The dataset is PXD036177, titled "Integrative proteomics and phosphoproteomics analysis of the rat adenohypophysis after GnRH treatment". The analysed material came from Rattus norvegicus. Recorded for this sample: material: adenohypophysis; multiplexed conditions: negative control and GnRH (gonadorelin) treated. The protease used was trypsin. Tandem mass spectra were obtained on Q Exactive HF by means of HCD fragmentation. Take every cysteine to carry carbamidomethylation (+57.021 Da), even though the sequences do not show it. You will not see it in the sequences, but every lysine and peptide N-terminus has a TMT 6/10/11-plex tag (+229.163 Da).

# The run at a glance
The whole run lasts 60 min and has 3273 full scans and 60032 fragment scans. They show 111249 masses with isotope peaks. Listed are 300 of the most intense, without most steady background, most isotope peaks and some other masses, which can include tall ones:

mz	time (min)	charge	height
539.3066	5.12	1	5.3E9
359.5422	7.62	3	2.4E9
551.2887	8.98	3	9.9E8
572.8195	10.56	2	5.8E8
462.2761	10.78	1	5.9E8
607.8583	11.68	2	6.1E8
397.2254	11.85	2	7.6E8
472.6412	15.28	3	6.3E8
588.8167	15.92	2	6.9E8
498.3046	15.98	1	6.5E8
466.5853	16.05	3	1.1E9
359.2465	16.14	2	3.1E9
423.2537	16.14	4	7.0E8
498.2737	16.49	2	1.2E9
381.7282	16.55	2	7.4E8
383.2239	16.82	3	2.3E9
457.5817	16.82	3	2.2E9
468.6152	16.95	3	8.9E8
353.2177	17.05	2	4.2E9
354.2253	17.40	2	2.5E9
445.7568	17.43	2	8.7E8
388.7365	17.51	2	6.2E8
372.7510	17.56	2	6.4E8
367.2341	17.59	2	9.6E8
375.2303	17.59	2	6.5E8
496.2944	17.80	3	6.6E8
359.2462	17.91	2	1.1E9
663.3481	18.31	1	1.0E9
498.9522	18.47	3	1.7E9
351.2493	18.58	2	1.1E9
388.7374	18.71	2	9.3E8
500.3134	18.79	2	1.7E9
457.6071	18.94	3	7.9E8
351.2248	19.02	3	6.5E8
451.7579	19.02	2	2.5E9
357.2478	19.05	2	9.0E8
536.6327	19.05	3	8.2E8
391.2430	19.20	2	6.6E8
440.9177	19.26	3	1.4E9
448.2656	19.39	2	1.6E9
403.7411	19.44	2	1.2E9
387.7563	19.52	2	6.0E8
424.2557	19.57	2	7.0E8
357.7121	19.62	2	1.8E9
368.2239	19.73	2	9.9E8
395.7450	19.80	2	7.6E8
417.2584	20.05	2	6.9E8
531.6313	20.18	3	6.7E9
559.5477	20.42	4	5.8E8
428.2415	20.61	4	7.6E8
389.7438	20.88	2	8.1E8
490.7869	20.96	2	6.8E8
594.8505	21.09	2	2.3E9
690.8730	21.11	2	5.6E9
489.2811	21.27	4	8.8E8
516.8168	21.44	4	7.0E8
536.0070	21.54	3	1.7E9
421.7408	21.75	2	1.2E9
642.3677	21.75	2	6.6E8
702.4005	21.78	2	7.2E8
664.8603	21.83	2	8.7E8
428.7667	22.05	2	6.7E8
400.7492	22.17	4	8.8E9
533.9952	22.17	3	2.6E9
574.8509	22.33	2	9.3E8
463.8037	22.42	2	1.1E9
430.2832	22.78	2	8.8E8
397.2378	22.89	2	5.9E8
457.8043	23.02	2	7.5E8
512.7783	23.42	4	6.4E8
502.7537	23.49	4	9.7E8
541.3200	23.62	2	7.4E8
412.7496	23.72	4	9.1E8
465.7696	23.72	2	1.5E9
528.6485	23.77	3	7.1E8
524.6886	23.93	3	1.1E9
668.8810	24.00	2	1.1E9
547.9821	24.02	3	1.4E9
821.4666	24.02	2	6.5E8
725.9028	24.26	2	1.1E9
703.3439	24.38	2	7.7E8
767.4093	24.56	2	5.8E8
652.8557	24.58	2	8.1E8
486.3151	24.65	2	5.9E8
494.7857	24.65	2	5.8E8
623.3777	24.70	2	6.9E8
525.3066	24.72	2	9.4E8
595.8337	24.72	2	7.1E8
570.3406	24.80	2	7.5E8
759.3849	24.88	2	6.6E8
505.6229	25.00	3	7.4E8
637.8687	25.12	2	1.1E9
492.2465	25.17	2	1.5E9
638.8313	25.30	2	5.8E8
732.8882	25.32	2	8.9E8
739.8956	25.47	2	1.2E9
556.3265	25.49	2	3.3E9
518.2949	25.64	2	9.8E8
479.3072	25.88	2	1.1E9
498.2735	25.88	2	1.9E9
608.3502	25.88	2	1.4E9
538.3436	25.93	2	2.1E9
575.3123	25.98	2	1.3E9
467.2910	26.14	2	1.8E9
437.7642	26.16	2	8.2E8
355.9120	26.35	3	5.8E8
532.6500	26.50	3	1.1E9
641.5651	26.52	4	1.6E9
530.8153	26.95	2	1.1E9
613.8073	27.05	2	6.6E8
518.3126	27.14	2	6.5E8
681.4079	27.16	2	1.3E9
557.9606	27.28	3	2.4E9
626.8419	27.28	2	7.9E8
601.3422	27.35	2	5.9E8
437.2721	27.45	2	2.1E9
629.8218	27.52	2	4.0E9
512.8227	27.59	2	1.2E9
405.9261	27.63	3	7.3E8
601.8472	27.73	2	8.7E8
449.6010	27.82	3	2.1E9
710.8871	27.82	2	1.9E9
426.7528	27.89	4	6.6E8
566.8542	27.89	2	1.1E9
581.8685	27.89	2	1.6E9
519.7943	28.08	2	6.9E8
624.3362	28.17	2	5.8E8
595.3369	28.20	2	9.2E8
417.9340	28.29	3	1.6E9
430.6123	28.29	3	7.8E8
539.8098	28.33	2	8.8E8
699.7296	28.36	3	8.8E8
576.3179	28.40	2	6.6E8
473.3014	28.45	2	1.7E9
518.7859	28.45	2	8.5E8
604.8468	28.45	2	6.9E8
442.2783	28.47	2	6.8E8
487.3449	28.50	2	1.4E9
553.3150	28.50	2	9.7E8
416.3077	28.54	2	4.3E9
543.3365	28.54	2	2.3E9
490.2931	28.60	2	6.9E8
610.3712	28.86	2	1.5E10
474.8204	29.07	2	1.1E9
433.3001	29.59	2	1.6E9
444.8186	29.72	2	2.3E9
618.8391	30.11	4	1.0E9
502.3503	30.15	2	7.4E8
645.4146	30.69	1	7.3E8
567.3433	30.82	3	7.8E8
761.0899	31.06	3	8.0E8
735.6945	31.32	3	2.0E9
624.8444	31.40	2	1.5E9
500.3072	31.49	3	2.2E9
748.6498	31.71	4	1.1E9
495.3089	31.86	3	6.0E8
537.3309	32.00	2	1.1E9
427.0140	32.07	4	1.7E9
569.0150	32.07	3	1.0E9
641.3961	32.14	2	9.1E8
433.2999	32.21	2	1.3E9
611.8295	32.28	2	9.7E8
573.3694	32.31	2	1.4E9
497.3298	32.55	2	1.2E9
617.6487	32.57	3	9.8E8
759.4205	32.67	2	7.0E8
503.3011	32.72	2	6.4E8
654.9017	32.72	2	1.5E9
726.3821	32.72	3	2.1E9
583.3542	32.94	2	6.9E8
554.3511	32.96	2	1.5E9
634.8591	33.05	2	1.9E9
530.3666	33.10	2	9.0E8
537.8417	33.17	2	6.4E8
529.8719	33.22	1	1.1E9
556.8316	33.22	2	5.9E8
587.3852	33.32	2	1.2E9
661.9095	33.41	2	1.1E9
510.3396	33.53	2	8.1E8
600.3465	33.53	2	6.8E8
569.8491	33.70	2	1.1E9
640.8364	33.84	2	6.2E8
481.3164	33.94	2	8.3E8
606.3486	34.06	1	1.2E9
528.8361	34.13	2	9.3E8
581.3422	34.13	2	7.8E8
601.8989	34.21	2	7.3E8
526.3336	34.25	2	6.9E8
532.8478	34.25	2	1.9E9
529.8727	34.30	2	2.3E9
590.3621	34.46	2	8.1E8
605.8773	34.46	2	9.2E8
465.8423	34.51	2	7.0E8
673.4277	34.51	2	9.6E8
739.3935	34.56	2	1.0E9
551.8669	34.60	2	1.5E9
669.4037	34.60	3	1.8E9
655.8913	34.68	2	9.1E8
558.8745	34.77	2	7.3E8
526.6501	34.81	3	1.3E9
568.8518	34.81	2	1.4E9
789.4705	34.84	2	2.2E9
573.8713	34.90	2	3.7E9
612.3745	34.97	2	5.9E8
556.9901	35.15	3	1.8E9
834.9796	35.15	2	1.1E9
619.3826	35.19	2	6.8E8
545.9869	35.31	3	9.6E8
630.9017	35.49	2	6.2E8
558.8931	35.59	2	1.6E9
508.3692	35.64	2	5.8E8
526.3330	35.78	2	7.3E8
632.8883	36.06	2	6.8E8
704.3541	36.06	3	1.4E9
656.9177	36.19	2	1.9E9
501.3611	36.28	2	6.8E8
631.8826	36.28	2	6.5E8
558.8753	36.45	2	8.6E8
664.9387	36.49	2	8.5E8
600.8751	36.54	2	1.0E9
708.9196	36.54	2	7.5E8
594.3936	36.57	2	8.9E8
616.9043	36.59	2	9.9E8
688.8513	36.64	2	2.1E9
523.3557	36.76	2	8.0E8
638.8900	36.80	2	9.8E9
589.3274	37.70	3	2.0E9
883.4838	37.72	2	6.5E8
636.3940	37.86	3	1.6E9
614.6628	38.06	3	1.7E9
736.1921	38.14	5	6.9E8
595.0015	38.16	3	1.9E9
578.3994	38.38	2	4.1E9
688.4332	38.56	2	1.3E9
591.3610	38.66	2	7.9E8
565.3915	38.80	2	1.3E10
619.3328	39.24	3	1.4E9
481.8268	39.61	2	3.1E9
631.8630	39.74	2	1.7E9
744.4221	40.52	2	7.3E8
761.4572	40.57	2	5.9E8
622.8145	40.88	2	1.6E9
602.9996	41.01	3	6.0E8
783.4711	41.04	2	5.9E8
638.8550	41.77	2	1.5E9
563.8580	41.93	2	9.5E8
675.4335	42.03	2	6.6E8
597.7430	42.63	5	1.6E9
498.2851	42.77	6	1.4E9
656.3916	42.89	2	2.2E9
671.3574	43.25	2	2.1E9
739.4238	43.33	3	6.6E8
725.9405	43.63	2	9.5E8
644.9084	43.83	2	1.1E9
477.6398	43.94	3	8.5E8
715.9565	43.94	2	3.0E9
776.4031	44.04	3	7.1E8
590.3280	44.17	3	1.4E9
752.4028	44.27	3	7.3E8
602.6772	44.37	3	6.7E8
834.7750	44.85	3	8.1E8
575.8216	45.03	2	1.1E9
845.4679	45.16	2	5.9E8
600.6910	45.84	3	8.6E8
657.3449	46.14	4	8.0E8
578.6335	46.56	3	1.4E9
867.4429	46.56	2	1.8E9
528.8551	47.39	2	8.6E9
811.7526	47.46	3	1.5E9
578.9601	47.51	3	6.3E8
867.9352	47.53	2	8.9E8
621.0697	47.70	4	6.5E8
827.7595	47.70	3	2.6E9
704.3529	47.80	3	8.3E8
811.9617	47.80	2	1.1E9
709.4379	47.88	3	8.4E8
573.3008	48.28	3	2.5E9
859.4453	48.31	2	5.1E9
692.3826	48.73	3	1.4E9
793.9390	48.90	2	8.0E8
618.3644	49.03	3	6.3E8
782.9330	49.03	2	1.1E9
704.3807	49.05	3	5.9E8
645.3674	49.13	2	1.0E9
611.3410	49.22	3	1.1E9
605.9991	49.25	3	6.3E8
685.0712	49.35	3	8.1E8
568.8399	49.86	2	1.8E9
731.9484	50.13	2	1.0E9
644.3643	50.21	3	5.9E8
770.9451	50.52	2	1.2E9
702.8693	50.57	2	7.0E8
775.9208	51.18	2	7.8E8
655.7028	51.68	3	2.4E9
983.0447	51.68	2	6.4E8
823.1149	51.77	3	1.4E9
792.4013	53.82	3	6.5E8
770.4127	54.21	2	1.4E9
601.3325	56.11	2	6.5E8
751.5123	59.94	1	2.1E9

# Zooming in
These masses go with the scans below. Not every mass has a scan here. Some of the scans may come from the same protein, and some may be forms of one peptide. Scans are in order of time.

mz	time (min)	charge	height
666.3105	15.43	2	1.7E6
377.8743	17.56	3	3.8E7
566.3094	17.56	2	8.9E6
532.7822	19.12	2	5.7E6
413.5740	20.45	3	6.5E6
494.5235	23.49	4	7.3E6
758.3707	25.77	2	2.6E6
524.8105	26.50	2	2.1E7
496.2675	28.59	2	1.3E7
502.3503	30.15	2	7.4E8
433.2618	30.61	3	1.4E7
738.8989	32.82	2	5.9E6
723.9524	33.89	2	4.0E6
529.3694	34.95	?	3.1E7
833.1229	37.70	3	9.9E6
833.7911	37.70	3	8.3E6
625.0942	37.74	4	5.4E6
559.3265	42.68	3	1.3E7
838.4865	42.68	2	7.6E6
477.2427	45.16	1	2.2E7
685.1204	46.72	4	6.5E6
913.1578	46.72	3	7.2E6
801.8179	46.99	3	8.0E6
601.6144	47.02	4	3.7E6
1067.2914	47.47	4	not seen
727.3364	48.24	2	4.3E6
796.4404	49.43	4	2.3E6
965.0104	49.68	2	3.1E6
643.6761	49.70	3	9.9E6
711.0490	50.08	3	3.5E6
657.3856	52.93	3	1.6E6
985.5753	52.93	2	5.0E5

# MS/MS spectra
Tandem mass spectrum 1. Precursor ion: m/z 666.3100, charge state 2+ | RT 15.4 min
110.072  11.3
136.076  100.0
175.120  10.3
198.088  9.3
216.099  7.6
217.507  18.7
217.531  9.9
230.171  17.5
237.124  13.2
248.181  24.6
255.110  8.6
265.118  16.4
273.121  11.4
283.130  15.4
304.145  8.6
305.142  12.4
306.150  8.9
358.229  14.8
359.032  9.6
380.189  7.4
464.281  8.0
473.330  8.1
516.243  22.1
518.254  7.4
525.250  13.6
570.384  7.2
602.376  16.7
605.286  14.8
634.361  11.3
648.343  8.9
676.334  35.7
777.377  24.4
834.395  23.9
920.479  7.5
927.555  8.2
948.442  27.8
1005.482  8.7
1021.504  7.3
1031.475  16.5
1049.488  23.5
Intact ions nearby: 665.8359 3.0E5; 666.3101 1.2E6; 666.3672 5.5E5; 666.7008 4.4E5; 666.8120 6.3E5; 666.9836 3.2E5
Interpreted peaks: y2 at 283.130; b1 at 358.229; b2 at 518.254; b3 at 605.286; b4 at 676.334; b5 at 777.377; b6 at 834.395; b7 at 948.442; b8 at 1049.488; y2-H2O at 265.118; b8-H2O at 1031.475; int(NT-H2O) at 198.088; int(NT) at 216.099; int(TGN-H2O) at 255.110; int(TGN) at 273.121; Y immonium at 136.076; tag ion at 230.171
Rank 1: QCSATGNTYT
Confidence in the match: 0.99
Competing matches: none found
From: Transcription factor RFX3 (Rfx3, A0A8I6AF97)

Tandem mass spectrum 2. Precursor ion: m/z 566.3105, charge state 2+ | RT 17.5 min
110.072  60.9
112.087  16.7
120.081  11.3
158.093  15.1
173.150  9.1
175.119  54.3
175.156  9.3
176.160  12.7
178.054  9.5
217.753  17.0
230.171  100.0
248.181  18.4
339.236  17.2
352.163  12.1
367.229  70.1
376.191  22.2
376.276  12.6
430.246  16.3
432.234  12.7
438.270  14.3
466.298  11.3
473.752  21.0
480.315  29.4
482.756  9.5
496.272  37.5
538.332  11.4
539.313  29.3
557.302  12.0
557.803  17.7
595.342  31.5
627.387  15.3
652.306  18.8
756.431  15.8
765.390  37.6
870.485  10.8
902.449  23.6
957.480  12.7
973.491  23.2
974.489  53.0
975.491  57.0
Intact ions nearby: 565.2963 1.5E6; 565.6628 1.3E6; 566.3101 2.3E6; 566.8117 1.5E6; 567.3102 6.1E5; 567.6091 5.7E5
Interpreted peaks: y1 at 175.119; y3 at 376.191; y5 at 652.306; y6 at 765.390; b1 at 367.229; b2 at 480.315; b3 at 627.387; b4 at 756.431; y1-NH3 at 158.093; a1 at 339.236; p-H2O(2+) at 557.302; p-NH3(2+) at 557.803; H immonium at 110.072; R-NH3 immonium at 112.087; F immonium at 120.081; tag ion at 230.171
Rank 1: HLFENSR
Confidence in the match: 0.98
Competing matches: none found
From: Outer mitochondrial transmembrane helix translocase (Atad1, Q505J9)

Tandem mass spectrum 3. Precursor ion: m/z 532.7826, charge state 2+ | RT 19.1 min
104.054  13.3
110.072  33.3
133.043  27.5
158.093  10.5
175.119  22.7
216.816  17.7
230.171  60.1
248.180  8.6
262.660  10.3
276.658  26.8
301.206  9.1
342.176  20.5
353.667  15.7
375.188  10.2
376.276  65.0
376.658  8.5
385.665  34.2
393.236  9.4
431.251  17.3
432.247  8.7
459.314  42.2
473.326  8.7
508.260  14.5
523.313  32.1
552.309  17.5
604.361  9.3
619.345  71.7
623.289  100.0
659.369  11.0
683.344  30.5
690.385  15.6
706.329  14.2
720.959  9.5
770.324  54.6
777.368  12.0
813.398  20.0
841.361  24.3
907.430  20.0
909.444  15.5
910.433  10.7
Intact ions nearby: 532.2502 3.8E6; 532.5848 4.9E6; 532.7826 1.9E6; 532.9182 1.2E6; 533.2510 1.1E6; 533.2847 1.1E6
Interpreted peaks: y1 at 175.119; b1 at 301.206; b2 at 432.247; b4 at 659.369; y1-NH3 at 158.093; M immonium at 104.054; C(cam) immonium at 133.043; tag ion at 230.171
Rank 1: AMINACR
Confidence in the match: 0.55
Competing matches: something else, probability 0.45
From: Oxysterol-binding protein (Osbp, D4A9D8), if the peptide is right

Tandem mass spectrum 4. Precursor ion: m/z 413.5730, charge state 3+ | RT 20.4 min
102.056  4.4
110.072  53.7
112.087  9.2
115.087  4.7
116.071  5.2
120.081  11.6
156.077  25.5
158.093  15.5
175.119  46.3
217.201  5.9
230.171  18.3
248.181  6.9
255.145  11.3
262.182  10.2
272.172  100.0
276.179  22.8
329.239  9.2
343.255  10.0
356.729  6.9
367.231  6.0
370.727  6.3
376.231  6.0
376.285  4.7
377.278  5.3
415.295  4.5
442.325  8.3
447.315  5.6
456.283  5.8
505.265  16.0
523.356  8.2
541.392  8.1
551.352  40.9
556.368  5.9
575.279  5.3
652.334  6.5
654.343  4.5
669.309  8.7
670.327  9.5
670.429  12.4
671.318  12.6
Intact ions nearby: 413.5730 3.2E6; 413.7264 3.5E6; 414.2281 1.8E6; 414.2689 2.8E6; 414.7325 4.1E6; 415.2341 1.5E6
Interpreted peaks: y1 at 175.119; y2 at 272.172; y5 at 575.279; b1 at 343.255; b3 at 551.352; b3(2+) at 276.179; y1-NH3 at 158.093; y2-NH3 at 255.145; b5-H2O(2+) at 367.231; a3 at 523.356; H immonium at 110.072; R-NH3 immonium at 112.087; tag ion at 230.171
Rank 1: LAHISTDPR
Confidence in the match: 0.98
Competing matches: none found
From: ATP-dependent RNA helicase DHX30 (Dhx30, Q5BJS0)

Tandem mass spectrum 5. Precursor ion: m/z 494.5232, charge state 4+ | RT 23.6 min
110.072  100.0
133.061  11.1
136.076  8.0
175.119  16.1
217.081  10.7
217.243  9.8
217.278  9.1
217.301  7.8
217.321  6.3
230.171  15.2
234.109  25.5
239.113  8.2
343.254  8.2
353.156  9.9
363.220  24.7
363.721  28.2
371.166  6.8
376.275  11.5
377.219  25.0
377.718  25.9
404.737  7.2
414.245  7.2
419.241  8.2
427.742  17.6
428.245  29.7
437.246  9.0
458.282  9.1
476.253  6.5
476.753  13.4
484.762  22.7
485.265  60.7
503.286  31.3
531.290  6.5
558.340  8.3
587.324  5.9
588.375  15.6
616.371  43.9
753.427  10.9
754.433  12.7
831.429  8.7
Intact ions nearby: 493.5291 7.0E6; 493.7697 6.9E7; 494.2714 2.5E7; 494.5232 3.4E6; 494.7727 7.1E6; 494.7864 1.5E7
Interpreted peaks: y1 at 175.119; b4 at 558.340; b7(2+) at 419.241; b8(2+) at 476.753; y9-H2O(2+) at 503.286; H immonium at 110.072; tag ion at 230.171
Rank 1: ASGLHAADQNAATHLIR
Confidence in the match: 0.90
Competing matches: none found
From: [Pyruvate dehydrogenase [acetyl-transferring]]-phosphatase 2, mitochondrial (Pdp2, O88484)

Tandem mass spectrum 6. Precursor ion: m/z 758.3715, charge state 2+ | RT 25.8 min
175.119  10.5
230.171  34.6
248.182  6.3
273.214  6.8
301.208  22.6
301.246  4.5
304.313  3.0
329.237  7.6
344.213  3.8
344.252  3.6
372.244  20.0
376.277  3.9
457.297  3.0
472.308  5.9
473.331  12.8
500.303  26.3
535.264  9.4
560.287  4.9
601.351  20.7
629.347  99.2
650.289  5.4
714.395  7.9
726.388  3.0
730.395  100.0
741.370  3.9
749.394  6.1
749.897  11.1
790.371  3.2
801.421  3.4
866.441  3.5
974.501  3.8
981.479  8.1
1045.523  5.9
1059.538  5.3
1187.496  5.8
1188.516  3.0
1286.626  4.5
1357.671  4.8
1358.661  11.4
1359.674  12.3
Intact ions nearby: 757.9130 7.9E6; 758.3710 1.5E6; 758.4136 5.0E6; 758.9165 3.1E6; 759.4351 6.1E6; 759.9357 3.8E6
Interpreted peaks: y1 at 175.119; y4 at 535.264; y5 at 650.289; y10 at 1187.496; b1 at 329.237; b6 at 866.441; b7 at 981.479; a1 at 301.246; tag ion at 230.171
Rank 1: VYGTTDDLCSR
Confidence in the match: 0.90
Competing matches: none found
From: Macrophage mannose receptor 1 (Mrc1, D3ZD31)

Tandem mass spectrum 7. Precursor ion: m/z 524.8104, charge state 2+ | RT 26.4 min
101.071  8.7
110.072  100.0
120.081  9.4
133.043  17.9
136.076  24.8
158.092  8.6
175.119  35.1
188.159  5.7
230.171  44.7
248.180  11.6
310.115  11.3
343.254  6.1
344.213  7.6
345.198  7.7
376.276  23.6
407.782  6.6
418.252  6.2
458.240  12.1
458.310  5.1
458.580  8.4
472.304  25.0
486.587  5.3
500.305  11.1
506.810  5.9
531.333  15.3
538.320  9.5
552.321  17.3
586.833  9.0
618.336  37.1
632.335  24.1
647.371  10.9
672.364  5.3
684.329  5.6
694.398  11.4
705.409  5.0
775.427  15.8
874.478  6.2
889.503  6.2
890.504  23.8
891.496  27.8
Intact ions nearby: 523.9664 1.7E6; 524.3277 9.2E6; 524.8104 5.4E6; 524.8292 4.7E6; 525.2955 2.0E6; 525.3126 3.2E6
Interpreted peaks: y1 at 175.119; y6 at 705.409; b1 at 344.213; b3 at 500.305; b4 at 647.371; b5 at 775.427; y1-NH3 at 158.092; a3 at 472.304; Q immonium at 101.071; F immonium at 120.081; tag ion at 230.171
Rank 1: NVGFQVR
Confidence in the match: 0.98
Competing matches: none found
From: ATP-dependent RNA helicase DHX30 (Dhx30, Q5BJS0)

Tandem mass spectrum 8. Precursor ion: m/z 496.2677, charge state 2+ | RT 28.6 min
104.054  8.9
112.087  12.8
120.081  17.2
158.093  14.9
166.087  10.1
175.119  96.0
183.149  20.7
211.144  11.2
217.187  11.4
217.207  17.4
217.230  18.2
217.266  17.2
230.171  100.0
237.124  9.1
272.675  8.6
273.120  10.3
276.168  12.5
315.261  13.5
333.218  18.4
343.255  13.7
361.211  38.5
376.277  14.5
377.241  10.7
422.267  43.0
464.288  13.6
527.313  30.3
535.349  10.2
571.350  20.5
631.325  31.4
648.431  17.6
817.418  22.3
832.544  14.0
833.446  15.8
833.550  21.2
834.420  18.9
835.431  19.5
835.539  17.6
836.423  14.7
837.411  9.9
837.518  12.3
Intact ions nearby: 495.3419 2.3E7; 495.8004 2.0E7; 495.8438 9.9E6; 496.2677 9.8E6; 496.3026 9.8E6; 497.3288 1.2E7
Interpreted peaks: nothing assigned
Rank 1: no confident match

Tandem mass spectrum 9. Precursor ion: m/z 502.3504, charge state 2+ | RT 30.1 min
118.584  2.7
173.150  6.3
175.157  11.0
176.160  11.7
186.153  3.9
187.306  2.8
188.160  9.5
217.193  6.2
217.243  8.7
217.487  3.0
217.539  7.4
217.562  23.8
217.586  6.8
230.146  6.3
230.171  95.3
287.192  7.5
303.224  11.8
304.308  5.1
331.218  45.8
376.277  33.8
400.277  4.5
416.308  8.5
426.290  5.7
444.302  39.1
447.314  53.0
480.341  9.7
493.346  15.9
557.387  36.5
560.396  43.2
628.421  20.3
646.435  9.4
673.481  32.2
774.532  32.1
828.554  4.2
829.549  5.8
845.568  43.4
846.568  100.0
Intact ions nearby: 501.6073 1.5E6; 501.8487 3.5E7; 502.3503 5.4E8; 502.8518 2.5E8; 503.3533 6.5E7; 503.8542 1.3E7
Interpreted peaks: nothing assigned
Rank 1: no confident match

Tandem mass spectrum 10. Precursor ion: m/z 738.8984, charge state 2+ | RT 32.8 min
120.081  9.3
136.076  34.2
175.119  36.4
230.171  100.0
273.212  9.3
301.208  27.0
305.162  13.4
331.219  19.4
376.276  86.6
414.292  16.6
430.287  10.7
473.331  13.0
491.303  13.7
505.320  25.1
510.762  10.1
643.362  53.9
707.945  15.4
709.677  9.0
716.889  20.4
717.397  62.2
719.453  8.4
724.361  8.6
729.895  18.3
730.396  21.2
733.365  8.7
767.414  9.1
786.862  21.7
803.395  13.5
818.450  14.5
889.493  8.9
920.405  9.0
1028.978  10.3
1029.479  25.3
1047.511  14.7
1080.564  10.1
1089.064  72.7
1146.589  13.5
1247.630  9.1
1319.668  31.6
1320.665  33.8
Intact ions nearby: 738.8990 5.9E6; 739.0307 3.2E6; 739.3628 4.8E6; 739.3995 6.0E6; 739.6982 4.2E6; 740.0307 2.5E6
Interpreted peaks: y1 at 175.119; y9 at 1047.511; y10 at 1146.589; b1 at 331.219; b2 at 430.287; b5 at 767.414; y2-NH3 at 305.162; p-H2O(2+) at 729.895; F immonium at 120.081; Y immonium at 136.076; tag ion at 230.171; p-H2O(2+)+i at 730.396
Rank 1: TVSSYSTTVFR
Confidence in the match: 0.70
Competing matches: something else, probability 0.30
From: Oxysterol-binding protein (Osbp, D4A9D8), if the peptide is right

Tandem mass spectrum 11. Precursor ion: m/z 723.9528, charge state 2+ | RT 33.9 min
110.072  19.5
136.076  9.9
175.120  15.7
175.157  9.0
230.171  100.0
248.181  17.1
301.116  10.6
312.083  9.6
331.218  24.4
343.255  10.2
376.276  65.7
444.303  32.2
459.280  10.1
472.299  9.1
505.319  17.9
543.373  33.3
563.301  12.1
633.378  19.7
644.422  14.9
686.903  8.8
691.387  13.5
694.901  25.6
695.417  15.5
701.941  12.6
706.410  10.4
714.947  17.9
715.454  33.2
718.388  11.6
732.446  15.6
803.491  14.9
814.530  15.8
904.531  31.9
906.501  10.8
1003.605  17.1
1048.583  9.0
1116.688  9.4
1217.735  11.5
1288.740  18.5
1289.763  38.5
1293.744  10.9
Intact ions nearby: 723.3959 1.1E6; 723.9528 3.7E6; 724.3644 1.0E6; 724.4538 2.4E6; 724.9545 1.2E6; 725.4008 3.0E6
Interpreted peaks: y1 at 376.276; y2 at 505.319; y3 at 633.378; y4 at 732.446; y5 at 803.491; y6 at 904.531; y7 at 1003.605; y8 at 1116.688; b1 at 331.218; b2 at 444.303; b3 at 543.373; b4 at 644.422; b5 at 715.454; b6 at 814.530; p-H2O(2+) at 714.947; tag ion at 230.171
Rank 1: TLVTAVQEK
Confidence in the match: 0.99
Competing matches: none found
From: RWD domain-containing protein 1 (Rwdd1, Q99ND9)

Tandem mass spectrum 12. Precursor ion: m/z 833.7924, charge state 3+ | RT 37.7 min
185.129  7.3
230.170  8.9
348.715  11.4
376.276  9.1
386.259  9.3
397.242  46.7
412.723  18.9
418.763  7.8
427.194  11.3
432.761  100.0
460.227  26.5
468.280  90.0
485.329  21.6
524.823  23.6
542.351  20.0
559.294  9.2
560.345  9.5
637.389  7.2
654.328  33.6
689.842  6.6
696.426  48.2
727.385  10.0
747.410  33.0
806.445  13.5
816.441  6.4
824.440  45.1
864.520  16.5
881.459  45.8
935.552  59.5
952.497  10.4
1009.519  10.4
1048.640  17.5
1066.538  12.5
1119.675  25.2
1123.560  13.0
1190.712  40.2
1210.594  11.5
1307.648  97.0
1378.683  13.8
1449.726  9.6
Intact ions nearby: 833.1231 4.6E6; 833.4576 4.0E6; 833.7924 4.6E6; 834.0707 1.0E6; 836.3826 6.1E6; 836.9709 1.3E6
Interpreted peaks: y6 at 460.227; y7 at 559.294; y9 at 727.385; y10 at 824.440; y10(2+) at 412.723; y11 at 881.459; y12 at 952.497; y13 at 1009.519; y14 at 1066.538; y15 at 1123.560; y16 at 1210.594; y17 at 1307.648; y17(2+) at 654.328; y18 at 1378.683; y18(2+) at 689.842; y19 at 1449.726; b2 at 386.259; b3 at 485.329; b4 at 542.351; b6 at 696.426; b8 at 864.520; b9 at 935.552; b10 at 1048.640; b11 at 1119.675; b12 at 1190.712; int(AI) at 185.129; int(PSGGGA) at 427.194; tag ion at 230.170
Rank 1: GVVGPGPAAIAAPSGGGAGPPAVGGGGGR via the M+2 peak
Confidence in the match: 0.99
Competing matches: none found
From: Oxysterol-binding protein (Osbp, D4A9D8)

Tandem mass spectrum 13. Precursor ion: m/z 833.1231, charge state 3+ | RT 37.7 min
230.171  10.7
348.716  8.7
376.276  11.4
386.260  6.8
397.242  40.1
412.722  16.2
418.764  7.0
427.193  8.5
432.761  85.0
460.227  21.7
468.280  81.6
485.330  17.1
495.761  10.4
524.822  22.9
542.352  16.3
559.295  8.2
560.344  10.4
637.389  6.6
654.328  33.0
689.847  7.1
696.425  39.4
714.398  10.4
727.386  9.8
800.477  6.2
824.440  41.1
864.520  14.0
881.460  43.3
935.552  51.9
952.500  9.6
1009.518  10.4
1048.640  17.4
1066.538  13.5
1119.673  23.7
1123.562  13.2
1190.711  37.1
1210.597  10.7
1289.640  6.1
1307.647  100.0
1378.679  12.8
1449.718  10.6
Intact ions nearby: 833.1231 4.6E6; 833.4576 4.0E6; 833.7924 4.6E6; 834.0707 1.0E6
Interpreted peaks: y6 at 460.227; y7 at 559.295; y9 at 727.386; y10 at 824.440; y10(2+) at 412.722; y11 at 881.460; y12 at 952.500; y13 at 1009.518; y14 at 1066.538; y15 at 1123.562; y16 at 1210.597; y17 at 1307.647; y17(2+) at 654.328; y18 at 1378.679; y18(2+) at 689.847; y19 at 1449.718; b2 at 386.260; b3 at 485.330; b4 at 542.352; b6 at 696.425; b8 at 864.520; b9 at 935.552; b10 at 1048.640; b11 at 1119.673; b12 at 1190.711; y17-H2O at 1289.640; int(PSGGGA) at 427.193; tag ion at 230.171
Rank 1: GVVGPGPAAIAAPSGGGAGPPAVGGGGGR
Confidence in the match: 0.99
Competing matches: none found
From: Oxysterol-binding protein (Osbp, D4A9D8)

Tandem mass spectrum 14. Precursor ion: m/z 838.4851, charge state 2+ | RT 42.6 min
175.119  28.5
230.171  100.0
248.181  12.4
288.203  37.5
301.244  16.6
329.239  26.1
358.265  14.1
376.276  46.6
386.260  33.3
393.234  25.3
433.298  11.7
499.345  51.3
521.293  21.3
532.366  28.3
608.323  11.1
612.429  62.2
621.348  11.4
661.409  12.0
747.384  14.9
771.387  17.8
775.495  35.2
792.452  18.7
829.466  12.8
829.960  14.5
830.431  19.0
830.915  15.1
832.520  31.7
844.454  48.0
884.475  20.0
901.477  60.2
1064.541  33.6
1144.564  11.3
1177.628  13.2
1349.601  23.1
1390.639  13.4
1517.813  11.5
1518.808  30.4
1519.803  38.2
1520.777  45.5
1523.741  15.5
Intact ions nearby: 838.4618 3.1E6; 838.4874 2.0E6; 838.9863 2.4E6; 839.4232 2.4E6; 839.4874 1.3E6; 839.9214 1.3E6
Interpreted peaks: y1 at 376.276; y2 at 433.298; y6 at 844.454; y7 at 901.477; y8 at 1064.541; y9 at 1177.628; b2 at 386.260; b3 at 499.345; b4 at 612.429; b5 at 775.495; b6 at 832.520; a2 at 358.265; tag ion at 230.171
Rank 1: GVLLYGPPGCGK
Confidence in the match: 0.98
Competing matches: none found
From: Outer mitochondrial transmembrane helix translocase (Atad1, Q505J9)
Probably mixed in: YQSYIMEGVK (2+, m/z 838.46): b2 at 521.293; y3 at 532.366; b3 at 608.323; y4 at 661.409; b4 at 771.387; y5 at 792.452; b5 at 884.475; b7 at 1144.564

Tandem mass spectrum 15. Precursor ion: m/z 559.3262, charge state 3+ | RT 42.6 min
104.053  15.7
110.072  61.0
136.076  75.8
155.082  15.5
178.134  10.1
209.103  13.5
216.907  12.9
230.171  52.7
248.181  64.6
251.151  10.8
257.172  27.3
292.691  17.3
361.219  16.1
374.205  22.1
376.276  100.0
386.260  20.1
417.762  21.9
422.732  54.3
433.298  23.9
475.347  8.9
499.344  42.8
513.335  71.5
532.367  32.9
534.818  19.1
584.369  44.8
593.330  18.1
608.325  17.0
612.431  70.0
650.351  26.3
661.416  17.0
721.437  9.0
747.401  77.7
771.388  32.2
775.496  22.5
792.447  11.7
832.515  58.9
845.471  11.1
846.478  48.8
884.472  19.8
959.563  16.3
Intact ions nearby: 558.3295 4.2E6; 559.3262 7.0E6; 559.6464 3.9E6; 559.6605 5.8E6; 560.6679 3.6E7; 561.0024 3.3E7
The same neutral mass as scan 14, in a different charge state and at about the same time. The peaks in common include scan 14's b2, b3, b4, b5, b6, y1 and y2.
Interpreted peaks: y1 at 376.276; y2 at 433.298; y3 at 593.330; y4 at 650.351; y5 at 747.401; y5(2+) at 374.205; y6(2+) at 422.732; b2 at 386.260; b3 at 499.344; b4 at 612.431; b5 at 775.496; b6 at 832.515; int(GP) at 155.082; Y immonium at 136.076; tag ion at 230.171
Rank 1: GVLLYGPPGCGK
Confidence in the match: 0.99
Competing matches: none found
From: Outer mitochondrial transmembrane helix translocase (Atad1, Q505J9)

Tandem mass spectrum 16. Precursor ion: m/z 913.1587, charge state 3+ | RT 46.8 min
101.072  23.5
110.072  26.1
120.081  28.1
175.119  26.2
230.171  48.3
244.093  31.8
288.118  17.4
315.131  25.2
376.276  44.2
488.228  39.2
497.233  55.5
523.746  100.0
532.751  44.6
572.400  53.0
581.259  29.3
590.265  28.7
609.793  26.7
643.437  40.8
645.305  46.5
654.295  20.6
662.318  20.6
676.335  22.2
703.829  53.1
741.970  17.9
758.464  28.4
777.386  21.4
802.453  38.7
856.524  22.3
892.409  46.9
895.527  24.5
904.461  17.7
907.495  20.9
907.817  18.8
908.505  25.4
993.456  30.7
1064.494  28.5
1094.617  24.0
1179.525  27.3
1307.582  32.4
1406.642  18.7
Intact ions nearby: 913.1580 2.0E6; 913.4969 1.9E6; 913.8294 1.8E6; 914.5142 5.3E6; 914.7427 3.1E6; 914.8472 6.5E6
Interpreted peaks: y1 at 376.276; y3 at 572.400; y4 at 643.437; y5 at 758.464; y6 at 895.527; y8 at 1094.617; b3 at 662.318; p-NH3(3+) at 907.495; Q immonium at 101.072; H immonium at 110.072; tag ion at 230.171
Rank 1: MWDLNSNQAIQIAQHDAPVK
Confidence in the match: 0.90
Competing matches: none found
From: mRNA export factor (Rae1, Q3SWS8)

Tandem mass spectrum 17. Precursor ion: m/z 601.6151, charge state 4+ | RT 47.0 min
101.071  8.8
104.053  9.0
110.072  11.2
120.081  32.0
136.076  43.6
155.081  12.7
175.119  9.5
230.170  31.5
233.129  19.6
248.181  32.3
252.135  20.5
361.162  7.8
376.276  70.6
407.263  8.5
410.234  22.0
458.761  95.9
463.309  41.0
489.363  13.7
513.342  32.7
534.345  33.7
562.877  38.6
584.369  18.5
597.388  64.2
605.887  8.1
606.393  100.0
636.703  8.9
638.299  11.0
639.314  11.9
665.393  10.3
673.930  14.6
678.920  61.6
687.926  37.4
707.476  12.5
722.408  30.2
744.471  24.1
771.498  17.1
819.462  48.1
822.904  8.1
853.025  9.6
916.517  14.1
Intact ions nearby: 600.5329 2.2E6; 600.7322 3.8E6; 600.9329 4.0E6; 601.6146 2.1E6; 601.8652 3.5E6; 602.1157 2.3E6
Interpreted peaks: y1 at 376.276; y2 at 463.309; y3 at 534.345; y4 at 665.393; y5 at 722.408; y6 at 819.462; y6(2+) at 410.234; y7 at 916.517; y7(2+) at 458.761; b3(2+) at 407.263; b5(2+) at 513.342; b6(2+) at 562.877; b7(2+) at 606.393; b8(2+) at 687.926; b9(2+) at 744.471; b7-H2O(2+) at 597.388; b8-H2O(2+) at 678.920; int(PG) at 155.081; int(PPG) at 252.135; M immonium at 104.053; Y immonium at 136.076; tag ion at 230.170
Rank 1: KPELVVSYLPPGMASK
Confidence in the match: 0.99
Competing matches: none found
From: General transcription factor II-I (Gtf2i, Q5U2Y1)

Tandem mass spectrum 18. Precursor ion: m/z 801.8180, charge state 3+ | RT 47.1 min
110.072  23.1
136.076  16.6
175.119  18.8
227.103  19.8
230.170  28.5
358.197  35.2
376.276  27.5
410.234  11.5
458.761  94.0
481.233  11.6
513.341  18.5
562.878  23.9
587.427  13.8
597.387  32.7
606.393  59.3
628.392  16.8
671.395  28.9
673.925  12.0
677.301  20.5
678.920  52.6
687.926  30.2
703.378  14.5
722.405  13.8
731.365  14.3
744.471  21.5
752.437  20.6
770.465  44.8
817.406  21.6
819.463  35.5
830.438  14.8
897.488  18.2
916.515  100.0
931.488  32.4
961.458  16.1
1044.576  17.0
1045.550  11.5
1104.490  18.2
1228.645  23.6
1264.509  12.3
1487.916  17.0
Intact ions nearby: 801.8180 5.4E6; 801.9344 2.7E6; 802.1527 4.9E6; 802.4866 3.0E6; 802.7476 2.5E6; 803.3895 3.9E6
The same neutral mass as scan 17, at another charge and at about the same time. Recurring here: scan 17's b8(2+), b9(2+), y1, y5, y6, y6(2+), y7 and y7(2+).
Interpreted peaks: y1 at 376.276; y5 at 722.405; y6 at 819.463; y6(2+) at 410.234; y7 at 916.515; y7(2+) at 458.761; b1 at 587.427; b5(2+) at 513.341; b6(2+) at 562.878; b7(2+) at 606.393; b8(2+) at 687.926; b9 at 1487.916; b9(2+) at 744.471; b7-H2O(2+) at 597.387; b8-H2O(2+) at 678.920; int(PE) at 227.103; Y immonium at 136.076; tag ion at 230.170
Rank 1: KPELVVSYLPPGMASK
Confidence in the match: 0.99
Competing matches: none found
From: General transcription factor II-I (Gtf2i, Q5U2Y1)
Probably mixed in: WNTDNTLGTEITVEDQLAR (3+, m/z 802.41): y1 at 175.119; y6 at 731.365; y7 at 830.438; y8 at 931.488; b6 at 961.458; y9 at 1044.576

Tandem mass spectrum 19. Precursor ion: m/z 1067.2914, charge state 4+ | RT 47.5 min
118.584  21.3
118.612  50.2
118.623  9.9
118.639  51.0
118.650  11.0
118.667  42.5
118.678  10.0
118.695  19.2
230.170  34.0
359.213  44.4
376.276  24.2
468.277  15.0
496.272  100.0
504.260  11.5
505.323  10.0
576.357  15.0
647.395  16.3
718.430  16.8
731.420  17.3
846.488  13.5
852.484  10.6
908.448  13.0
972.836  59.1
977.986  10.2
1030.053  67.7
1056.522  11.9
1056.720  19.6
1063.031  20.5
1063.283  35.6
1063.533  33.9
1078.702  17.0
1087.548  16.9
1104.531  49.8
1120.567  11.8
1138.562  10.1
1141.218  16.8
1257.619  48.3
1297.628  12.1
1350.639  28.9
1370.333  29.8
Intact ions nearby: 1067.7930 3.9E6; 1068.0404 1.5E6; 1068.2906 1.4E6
Interpreted peaks: y1 at 376.276; y2 at 505.323; y3 at 576.357; y4 at 647.395; y5 at 718.430; y6 at 846.488; y9(2+) at 731.420; y11(2+) at 852.484; y14(2+) at 1030.053; y20(3+) at 972.836; y27(3+) at 1257.619; b1 at 359.213; b2 at 496.272; b5 at 908.448; b6(2+) at 504.260; b7 at 1138.562; b9 at 1350.639; b15(2+) at 1104.531; b28(3+) at 1297.628; a2 at 468.277; p-NH3(4+) at 1063.031; tag ion at 230.170; p-NH3(4+)+i at 1063.283; p-NH3(4+)+2i at 1063.533
Rank 1: EHPWEVMPDLYFYRDPEEIEKEEQAAAEK
Confidence in the match: 0.99
Competing matches: none found
From: Small ribosomal subunit protein uS2 (Rpsa, P38983)

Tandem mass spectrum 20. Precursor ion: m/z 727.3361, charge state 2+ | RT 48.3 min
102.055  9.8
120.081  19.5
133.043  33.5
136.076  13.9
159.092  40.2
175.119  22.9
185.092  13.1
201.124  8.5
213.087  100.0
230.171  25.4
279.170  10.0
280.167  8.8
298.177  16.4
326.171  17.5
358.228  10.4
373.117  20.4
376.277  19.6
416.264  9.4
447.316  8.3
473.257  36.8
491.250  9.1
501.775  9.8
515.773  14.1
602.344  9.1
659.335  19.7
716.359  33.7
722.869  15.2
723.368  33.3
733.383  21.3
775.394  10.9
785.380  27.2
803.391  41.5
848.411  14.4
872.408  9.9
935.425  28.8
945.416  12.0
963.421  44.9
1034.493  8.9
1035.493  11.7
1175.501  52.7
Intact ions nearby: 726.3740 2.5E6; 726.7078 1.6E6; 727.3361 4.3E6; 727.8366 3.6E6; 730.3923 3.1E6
Interpreted peaks: y2 at 279.170; y4 at 491.250; b1 at 358.228; b2 at 473.257; b3 at 659.335; b4 at 716.359; b5 at 803.391; b6 at 963.421; b8 at 1175.501; b5-H2O at 785.380; b6-H2O at 945.416; a5 at 775.394; a6 at 935.425; int(PD-CO) at 185.092; int(PD) at 213.087; int(PDI) at 326.171; int(CPD) at 373.117; F immonium at 120.081; C(cam) immonium at 133.043; W immonium at 159.092; tag ion at 230.171
Rank 1: QDWGSCPDIF
Confidence in the match: 0.99
Competing matches: none found
From: Oxysterol-binding protein (Osbp, D4A9D8)

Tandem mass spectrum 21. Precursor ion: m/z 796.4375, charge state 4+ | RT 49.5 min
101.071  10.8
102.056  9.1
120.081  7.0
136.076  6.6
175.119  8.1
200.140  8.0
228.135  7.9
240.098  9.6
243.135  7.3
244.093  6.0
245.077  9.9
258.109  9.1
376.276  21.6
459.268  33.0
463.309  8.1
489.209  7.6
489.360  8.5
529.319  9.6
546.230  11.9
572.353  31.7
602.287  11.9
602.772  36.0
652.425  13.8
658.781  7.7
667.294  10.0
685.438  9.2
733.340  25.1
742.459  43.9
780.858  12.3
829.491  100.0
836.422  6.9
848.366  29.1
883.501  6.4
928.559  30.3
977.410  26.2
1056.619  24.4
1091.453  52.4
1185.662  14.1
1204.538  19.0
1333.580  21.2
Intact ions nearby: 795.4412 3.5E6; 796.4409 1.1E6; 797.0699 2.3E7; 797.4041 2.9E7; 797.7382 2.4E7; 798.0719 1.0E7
Interpreted peaks: y1 at 175.119; b4 at 572.353; b5 at 685.438; Q immonium at 101.071
Rank 1: LAASLAACAQLSALAASHRM[Oxidation]WALQ[Deamidated]RLR
Confidence in the match: 0.45
Competing matches: NYQQHRVLVTCQALGEQVIALSVGNR, probability 0.20; something else, probability 0.35
From: E3 ubiquitin-protein ligase HERC2 (Herc2, A0A0G2JUC9), if the peptide is right

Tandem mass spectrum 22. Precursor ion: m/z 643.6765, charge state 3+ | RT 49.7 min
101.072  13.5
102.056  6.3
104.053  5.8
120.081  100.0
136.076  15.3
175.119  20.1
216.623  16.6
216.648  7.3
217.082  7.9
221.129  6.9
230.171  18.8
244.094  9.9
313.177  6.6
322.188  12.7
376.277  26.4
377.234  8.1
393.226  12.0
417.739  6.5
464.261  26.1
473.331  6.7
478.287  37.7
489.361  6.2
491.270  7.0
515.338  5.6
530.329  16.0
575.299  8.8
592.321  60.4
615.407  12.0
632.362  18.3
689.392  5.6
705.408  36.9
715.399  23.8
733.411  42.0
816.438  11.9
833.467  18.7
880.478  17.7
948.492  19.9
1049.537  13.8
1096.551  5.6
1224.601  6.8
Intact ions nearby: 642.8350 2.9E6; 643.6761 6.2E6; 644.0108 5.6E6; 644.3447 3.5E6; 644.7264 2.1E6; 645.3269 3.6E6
Interpreted peaks: y1 at 175.119; y2 at 322.188; y3 at 393.226; y4 at 464.261; y5 at 592.321; y6 at 705.408; y7 at 833.467; y8 at 948.492; y9 at 1049.537; b1 at 377.234; b2 at 478.287; b4 at 632.362; b5 at 733.411; b6 at 880.478; b8 at 1096.551; b9 at 1224.601; y5-NH3 at 575.299; y7-NH3 at 816.438; b5-H2O at 715.399; int(TN[Deamidated]) at 217.082; int(N[Deamidated]Q) at 244.094; Q immonium at 101.072; F immonium at 120.081; tag ion at 230.171
Rank 1: FTPGTFTN[Deamidated]QIQAAFR
Confidence in the match: 0.99
Competing matches: none found
From: Small ribosomal subunit protein uS2 (Rpsa, P38983)

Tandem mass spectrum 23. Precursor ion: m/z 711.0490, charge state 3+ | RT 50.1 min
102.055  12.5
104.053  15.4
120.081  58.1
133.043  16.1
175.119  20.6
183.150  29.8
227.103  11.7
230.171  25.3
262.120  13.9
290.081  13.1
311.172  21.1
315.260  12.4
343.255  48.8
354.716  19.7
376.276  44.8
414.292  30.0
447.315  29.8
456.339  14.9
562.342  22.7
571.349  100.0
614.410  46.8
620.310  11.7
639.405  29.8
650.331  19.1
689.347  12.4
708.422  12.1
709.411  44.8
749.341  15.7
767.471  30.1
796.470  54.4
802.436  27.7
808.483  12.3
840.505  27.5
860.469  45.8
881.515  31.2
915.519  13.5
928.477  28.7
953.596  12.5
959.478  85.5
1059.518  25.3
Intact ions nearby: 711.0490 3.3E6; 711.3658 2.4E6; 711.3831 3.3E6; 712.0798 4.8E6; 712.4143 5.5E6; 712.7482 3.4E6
Interpreted peaks: y1 at 175.119; y5 at 650.331; y7 at 860.469; b1 at 343.255; b3 at 571.349; b5 at 767.471; b6 at 881.515; y7-CH4SO at 796.470; a1 at 315.260; int(PVN) at 311.172; E immonium at 102.055; M immonium at 104.053; F immonium at 120.081; tag ion at 230.171
Rank 1: IPMPVNFNEPLSM[Oxidation]LQR
Confidence in the match: 0.90
Competing matches: none found
From: Oxysterol-binding protein (Osbp, D4A9D8)

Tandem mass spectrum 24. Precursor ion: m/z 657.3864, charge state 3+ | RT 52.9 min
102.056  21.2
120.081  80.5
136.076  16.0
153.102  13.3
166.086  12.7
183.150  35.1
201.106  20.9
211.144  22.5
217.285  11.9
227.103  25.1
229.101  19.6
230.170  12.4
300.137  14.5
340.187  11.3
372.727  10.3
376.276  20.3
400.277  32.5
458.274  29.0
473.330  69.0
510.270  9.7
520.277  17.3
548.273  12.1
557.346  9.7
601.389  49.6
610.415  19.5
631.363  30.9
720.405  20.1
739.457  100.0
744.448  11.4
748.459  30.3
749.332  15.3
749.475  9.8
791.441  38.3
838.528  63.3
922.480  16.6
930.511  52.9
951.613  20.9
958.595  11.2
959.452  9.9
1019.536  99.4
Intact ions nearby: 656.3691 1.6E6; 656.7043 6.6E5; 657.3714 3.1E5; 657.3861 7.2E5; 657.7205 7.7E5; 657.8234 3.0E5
Interpreted peaks: y4 at 458.274; y5 at 557.346; y6 at 720.405; y7 at 791.441; y8 at 922.480; y9 at 1019.536; y9(2+) at 510.270; b2 at 400.277; b4 at 610.415; b5 at 739.457; b6 at 838.528; b7 at 951.613; int(IP-CO) at 183.150; int(PM-CO) at 201.106; int(IP) at 211.144; int(PM) at 229.101; int(PMA) at 300.137; int(PIE) at 340.187; E immonium at 102.056; Y immonium at 136.076; tag ion at 230.170
Rank 1: GIPIEVIPMAYVPVSR
Confidence in the match: 0.99
Competing matches: none found
From: Ribose-5-phosphate isomerase (Rpia, D4A7L6)

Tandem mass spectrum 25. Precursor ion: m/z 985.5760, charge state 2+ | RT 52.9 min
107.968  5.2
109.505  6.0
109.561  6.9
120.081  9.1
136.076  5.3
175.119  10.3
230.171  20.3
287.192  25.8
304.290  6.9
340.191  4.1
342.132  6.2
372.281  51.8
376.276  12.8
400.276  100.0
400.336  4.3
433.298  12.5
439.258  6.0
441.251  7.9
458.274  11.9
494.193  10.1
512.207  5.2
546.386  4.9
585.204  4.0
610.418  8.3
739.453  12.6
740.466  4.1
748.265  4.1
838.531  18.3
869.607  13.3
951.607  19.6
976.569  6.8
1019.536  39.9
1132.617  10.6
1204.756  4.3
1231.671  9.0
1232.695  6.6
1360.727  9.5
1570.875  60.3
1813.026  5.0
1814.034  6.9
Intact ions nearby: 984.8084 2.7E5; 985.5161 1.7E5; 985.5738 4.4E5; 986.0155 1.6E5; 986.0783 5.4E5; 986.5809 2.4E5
The same neutral mass as scan 24, in a different charge state and at about the same time. The peaks in common include scan 24's b2, b4, b5, b6, b7, y4 and y9.
Interpreted peaks: y1 at 175.119; y4 at 458.274; y9 at 1019.536; y10 at 1132.617; y11 at 1231.671; y12 at 1360.727; y14 at 1570.875; b1 at 287.192; b2 at 400.276; b4 at 610.418; b5 at 739.453; b6 at 838.531; b7 at 951.607; y4-NH3 at 441.251; a2 at 372.281; p-H2O(2+) at 976.569; int(PIEV) at 439.258; Y immonium at 136.076; tag ion at 230.171
Rank 1: GIPIEVIPMAYVPVSR
Confidence in the match: 0.99
Competing matches: none found
From: Ribose-5-phosphate isomerase (Rpia, D4A7L6)

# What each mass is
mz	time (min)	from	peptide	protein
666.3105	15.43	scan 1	QCSATGNTYT	Rfx3
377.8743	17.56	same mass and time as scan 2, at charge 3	HLFENSR	Atad1
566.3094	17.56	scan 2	HLFENSR	Atad1
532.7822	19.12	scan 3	AMINACR (uncertain)	Osbp, if the peptide is right
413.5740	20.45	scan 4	LAHISTDPR	Dhx30
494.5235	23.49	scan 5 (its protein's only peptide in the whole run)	ASGLHAADQNAATHLIR	Pdp2 (rests on one peptide)
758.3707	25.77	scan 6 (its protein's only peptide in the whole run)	VYGTTDDLCSR	Mrc1 (rests on one peptide)
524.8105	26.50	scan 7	NVGFQVR	Dhx30
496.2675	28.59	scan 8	no label	-
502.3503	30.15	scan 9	no label	-
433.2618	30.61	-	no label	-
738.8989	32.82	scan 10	TVSSYSTTVFR (uncertain)	Osbp, if the peptide is right
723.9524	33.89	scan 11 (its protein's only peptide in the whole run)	TLVTAVQEK	Rwdd1 (rests on one peptide)
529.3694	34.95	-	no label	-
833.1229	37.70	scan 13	GVVGPGPAAIAAPSGGGAGPPAVGGGGGR	Osbp
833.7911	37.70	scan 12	GVVGPGPAAIAAPSGGGAGPPAVGGGGGR via the M+2 peak	Osbp
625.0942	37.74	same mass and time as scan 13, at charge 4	GVVGPGPAAIAAPSGGGAGPPAVGGGGGR	Osbp
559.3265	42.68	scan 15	GVLLYGPPGCGK	Atad1
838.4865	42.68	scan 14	GVLLYGPPGCGK	Atad1
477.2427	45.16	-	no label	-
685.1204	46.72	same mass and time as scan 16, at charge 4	MWDLNSNQAIQIAQHDAPVK	Rae1
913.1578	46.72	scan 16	MWDLNSNQAIQIAQHDAPVK	Rae1
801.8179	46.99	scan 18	KPELVVSYLPPGMASK	Gtf2i
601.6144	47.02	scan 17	KPELVVSYLPPGMASK	Gtf2i
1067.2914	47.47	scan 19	EHPWEVMPDLYFYRDPEEIEKEEQAAAEK	Rpsa
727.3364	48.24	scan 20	QDWGSCPDIF	Osbp
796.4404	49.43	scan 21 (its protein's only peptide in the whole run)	LAASLAACAQLSALAASHRM[Oxidation]WALQ[Deamidated]RLR (only a guess)	Herc2, if the peptide is right (rests on one peptide)
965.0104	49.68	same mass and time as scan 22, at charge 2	FTPGTFTN[Deamidated]QIQAAFR	Rpsa
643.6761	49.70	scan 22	FTPGTFTN[Deamidated]QIQAAFR	Rpsa
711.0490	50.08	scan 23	IPMPVNFNEPLSM[Oxidation]LQR	Osbp
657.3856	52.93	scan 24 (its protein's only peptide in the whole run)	GIPIEVIPMAYVPVSR	Rpia (rests on one peptide)
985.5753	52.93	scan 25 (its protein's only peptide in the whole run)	GIPIEVIPMAYVPVSR	Rpia (rests on one peptide)

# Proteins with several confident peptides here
- Scans 2, 14 and 15: 2 peptides of Outer mitochondrial transmembrane helix translocase (Atad1, Q505J9). These scans cover residues 115-121 and 128-139 of its 361 residues.
- Scans 4 and 7: 2 peptides of ATP-dependent RNA helicase DHX30 (Dhx30, Q5BJS0). These scans cover residues 514-520 and 874-882 of its 1194 residues.
- Scans 12, 13, 20 and 23: 3 peptides of Oxysterol-binding protein (Osbp, D4A9D8). These scans cover residues 8-36, 432-447 and 796-805 of its 805 residues. Scans 3 and 10 may belong here too.
- Scans 19 and 22: 2 peptides of Small ribosomal subunit protein uS2 (Rpsa, P38983). These scans cover residues 103-117 and 192-220 of its 295 residues.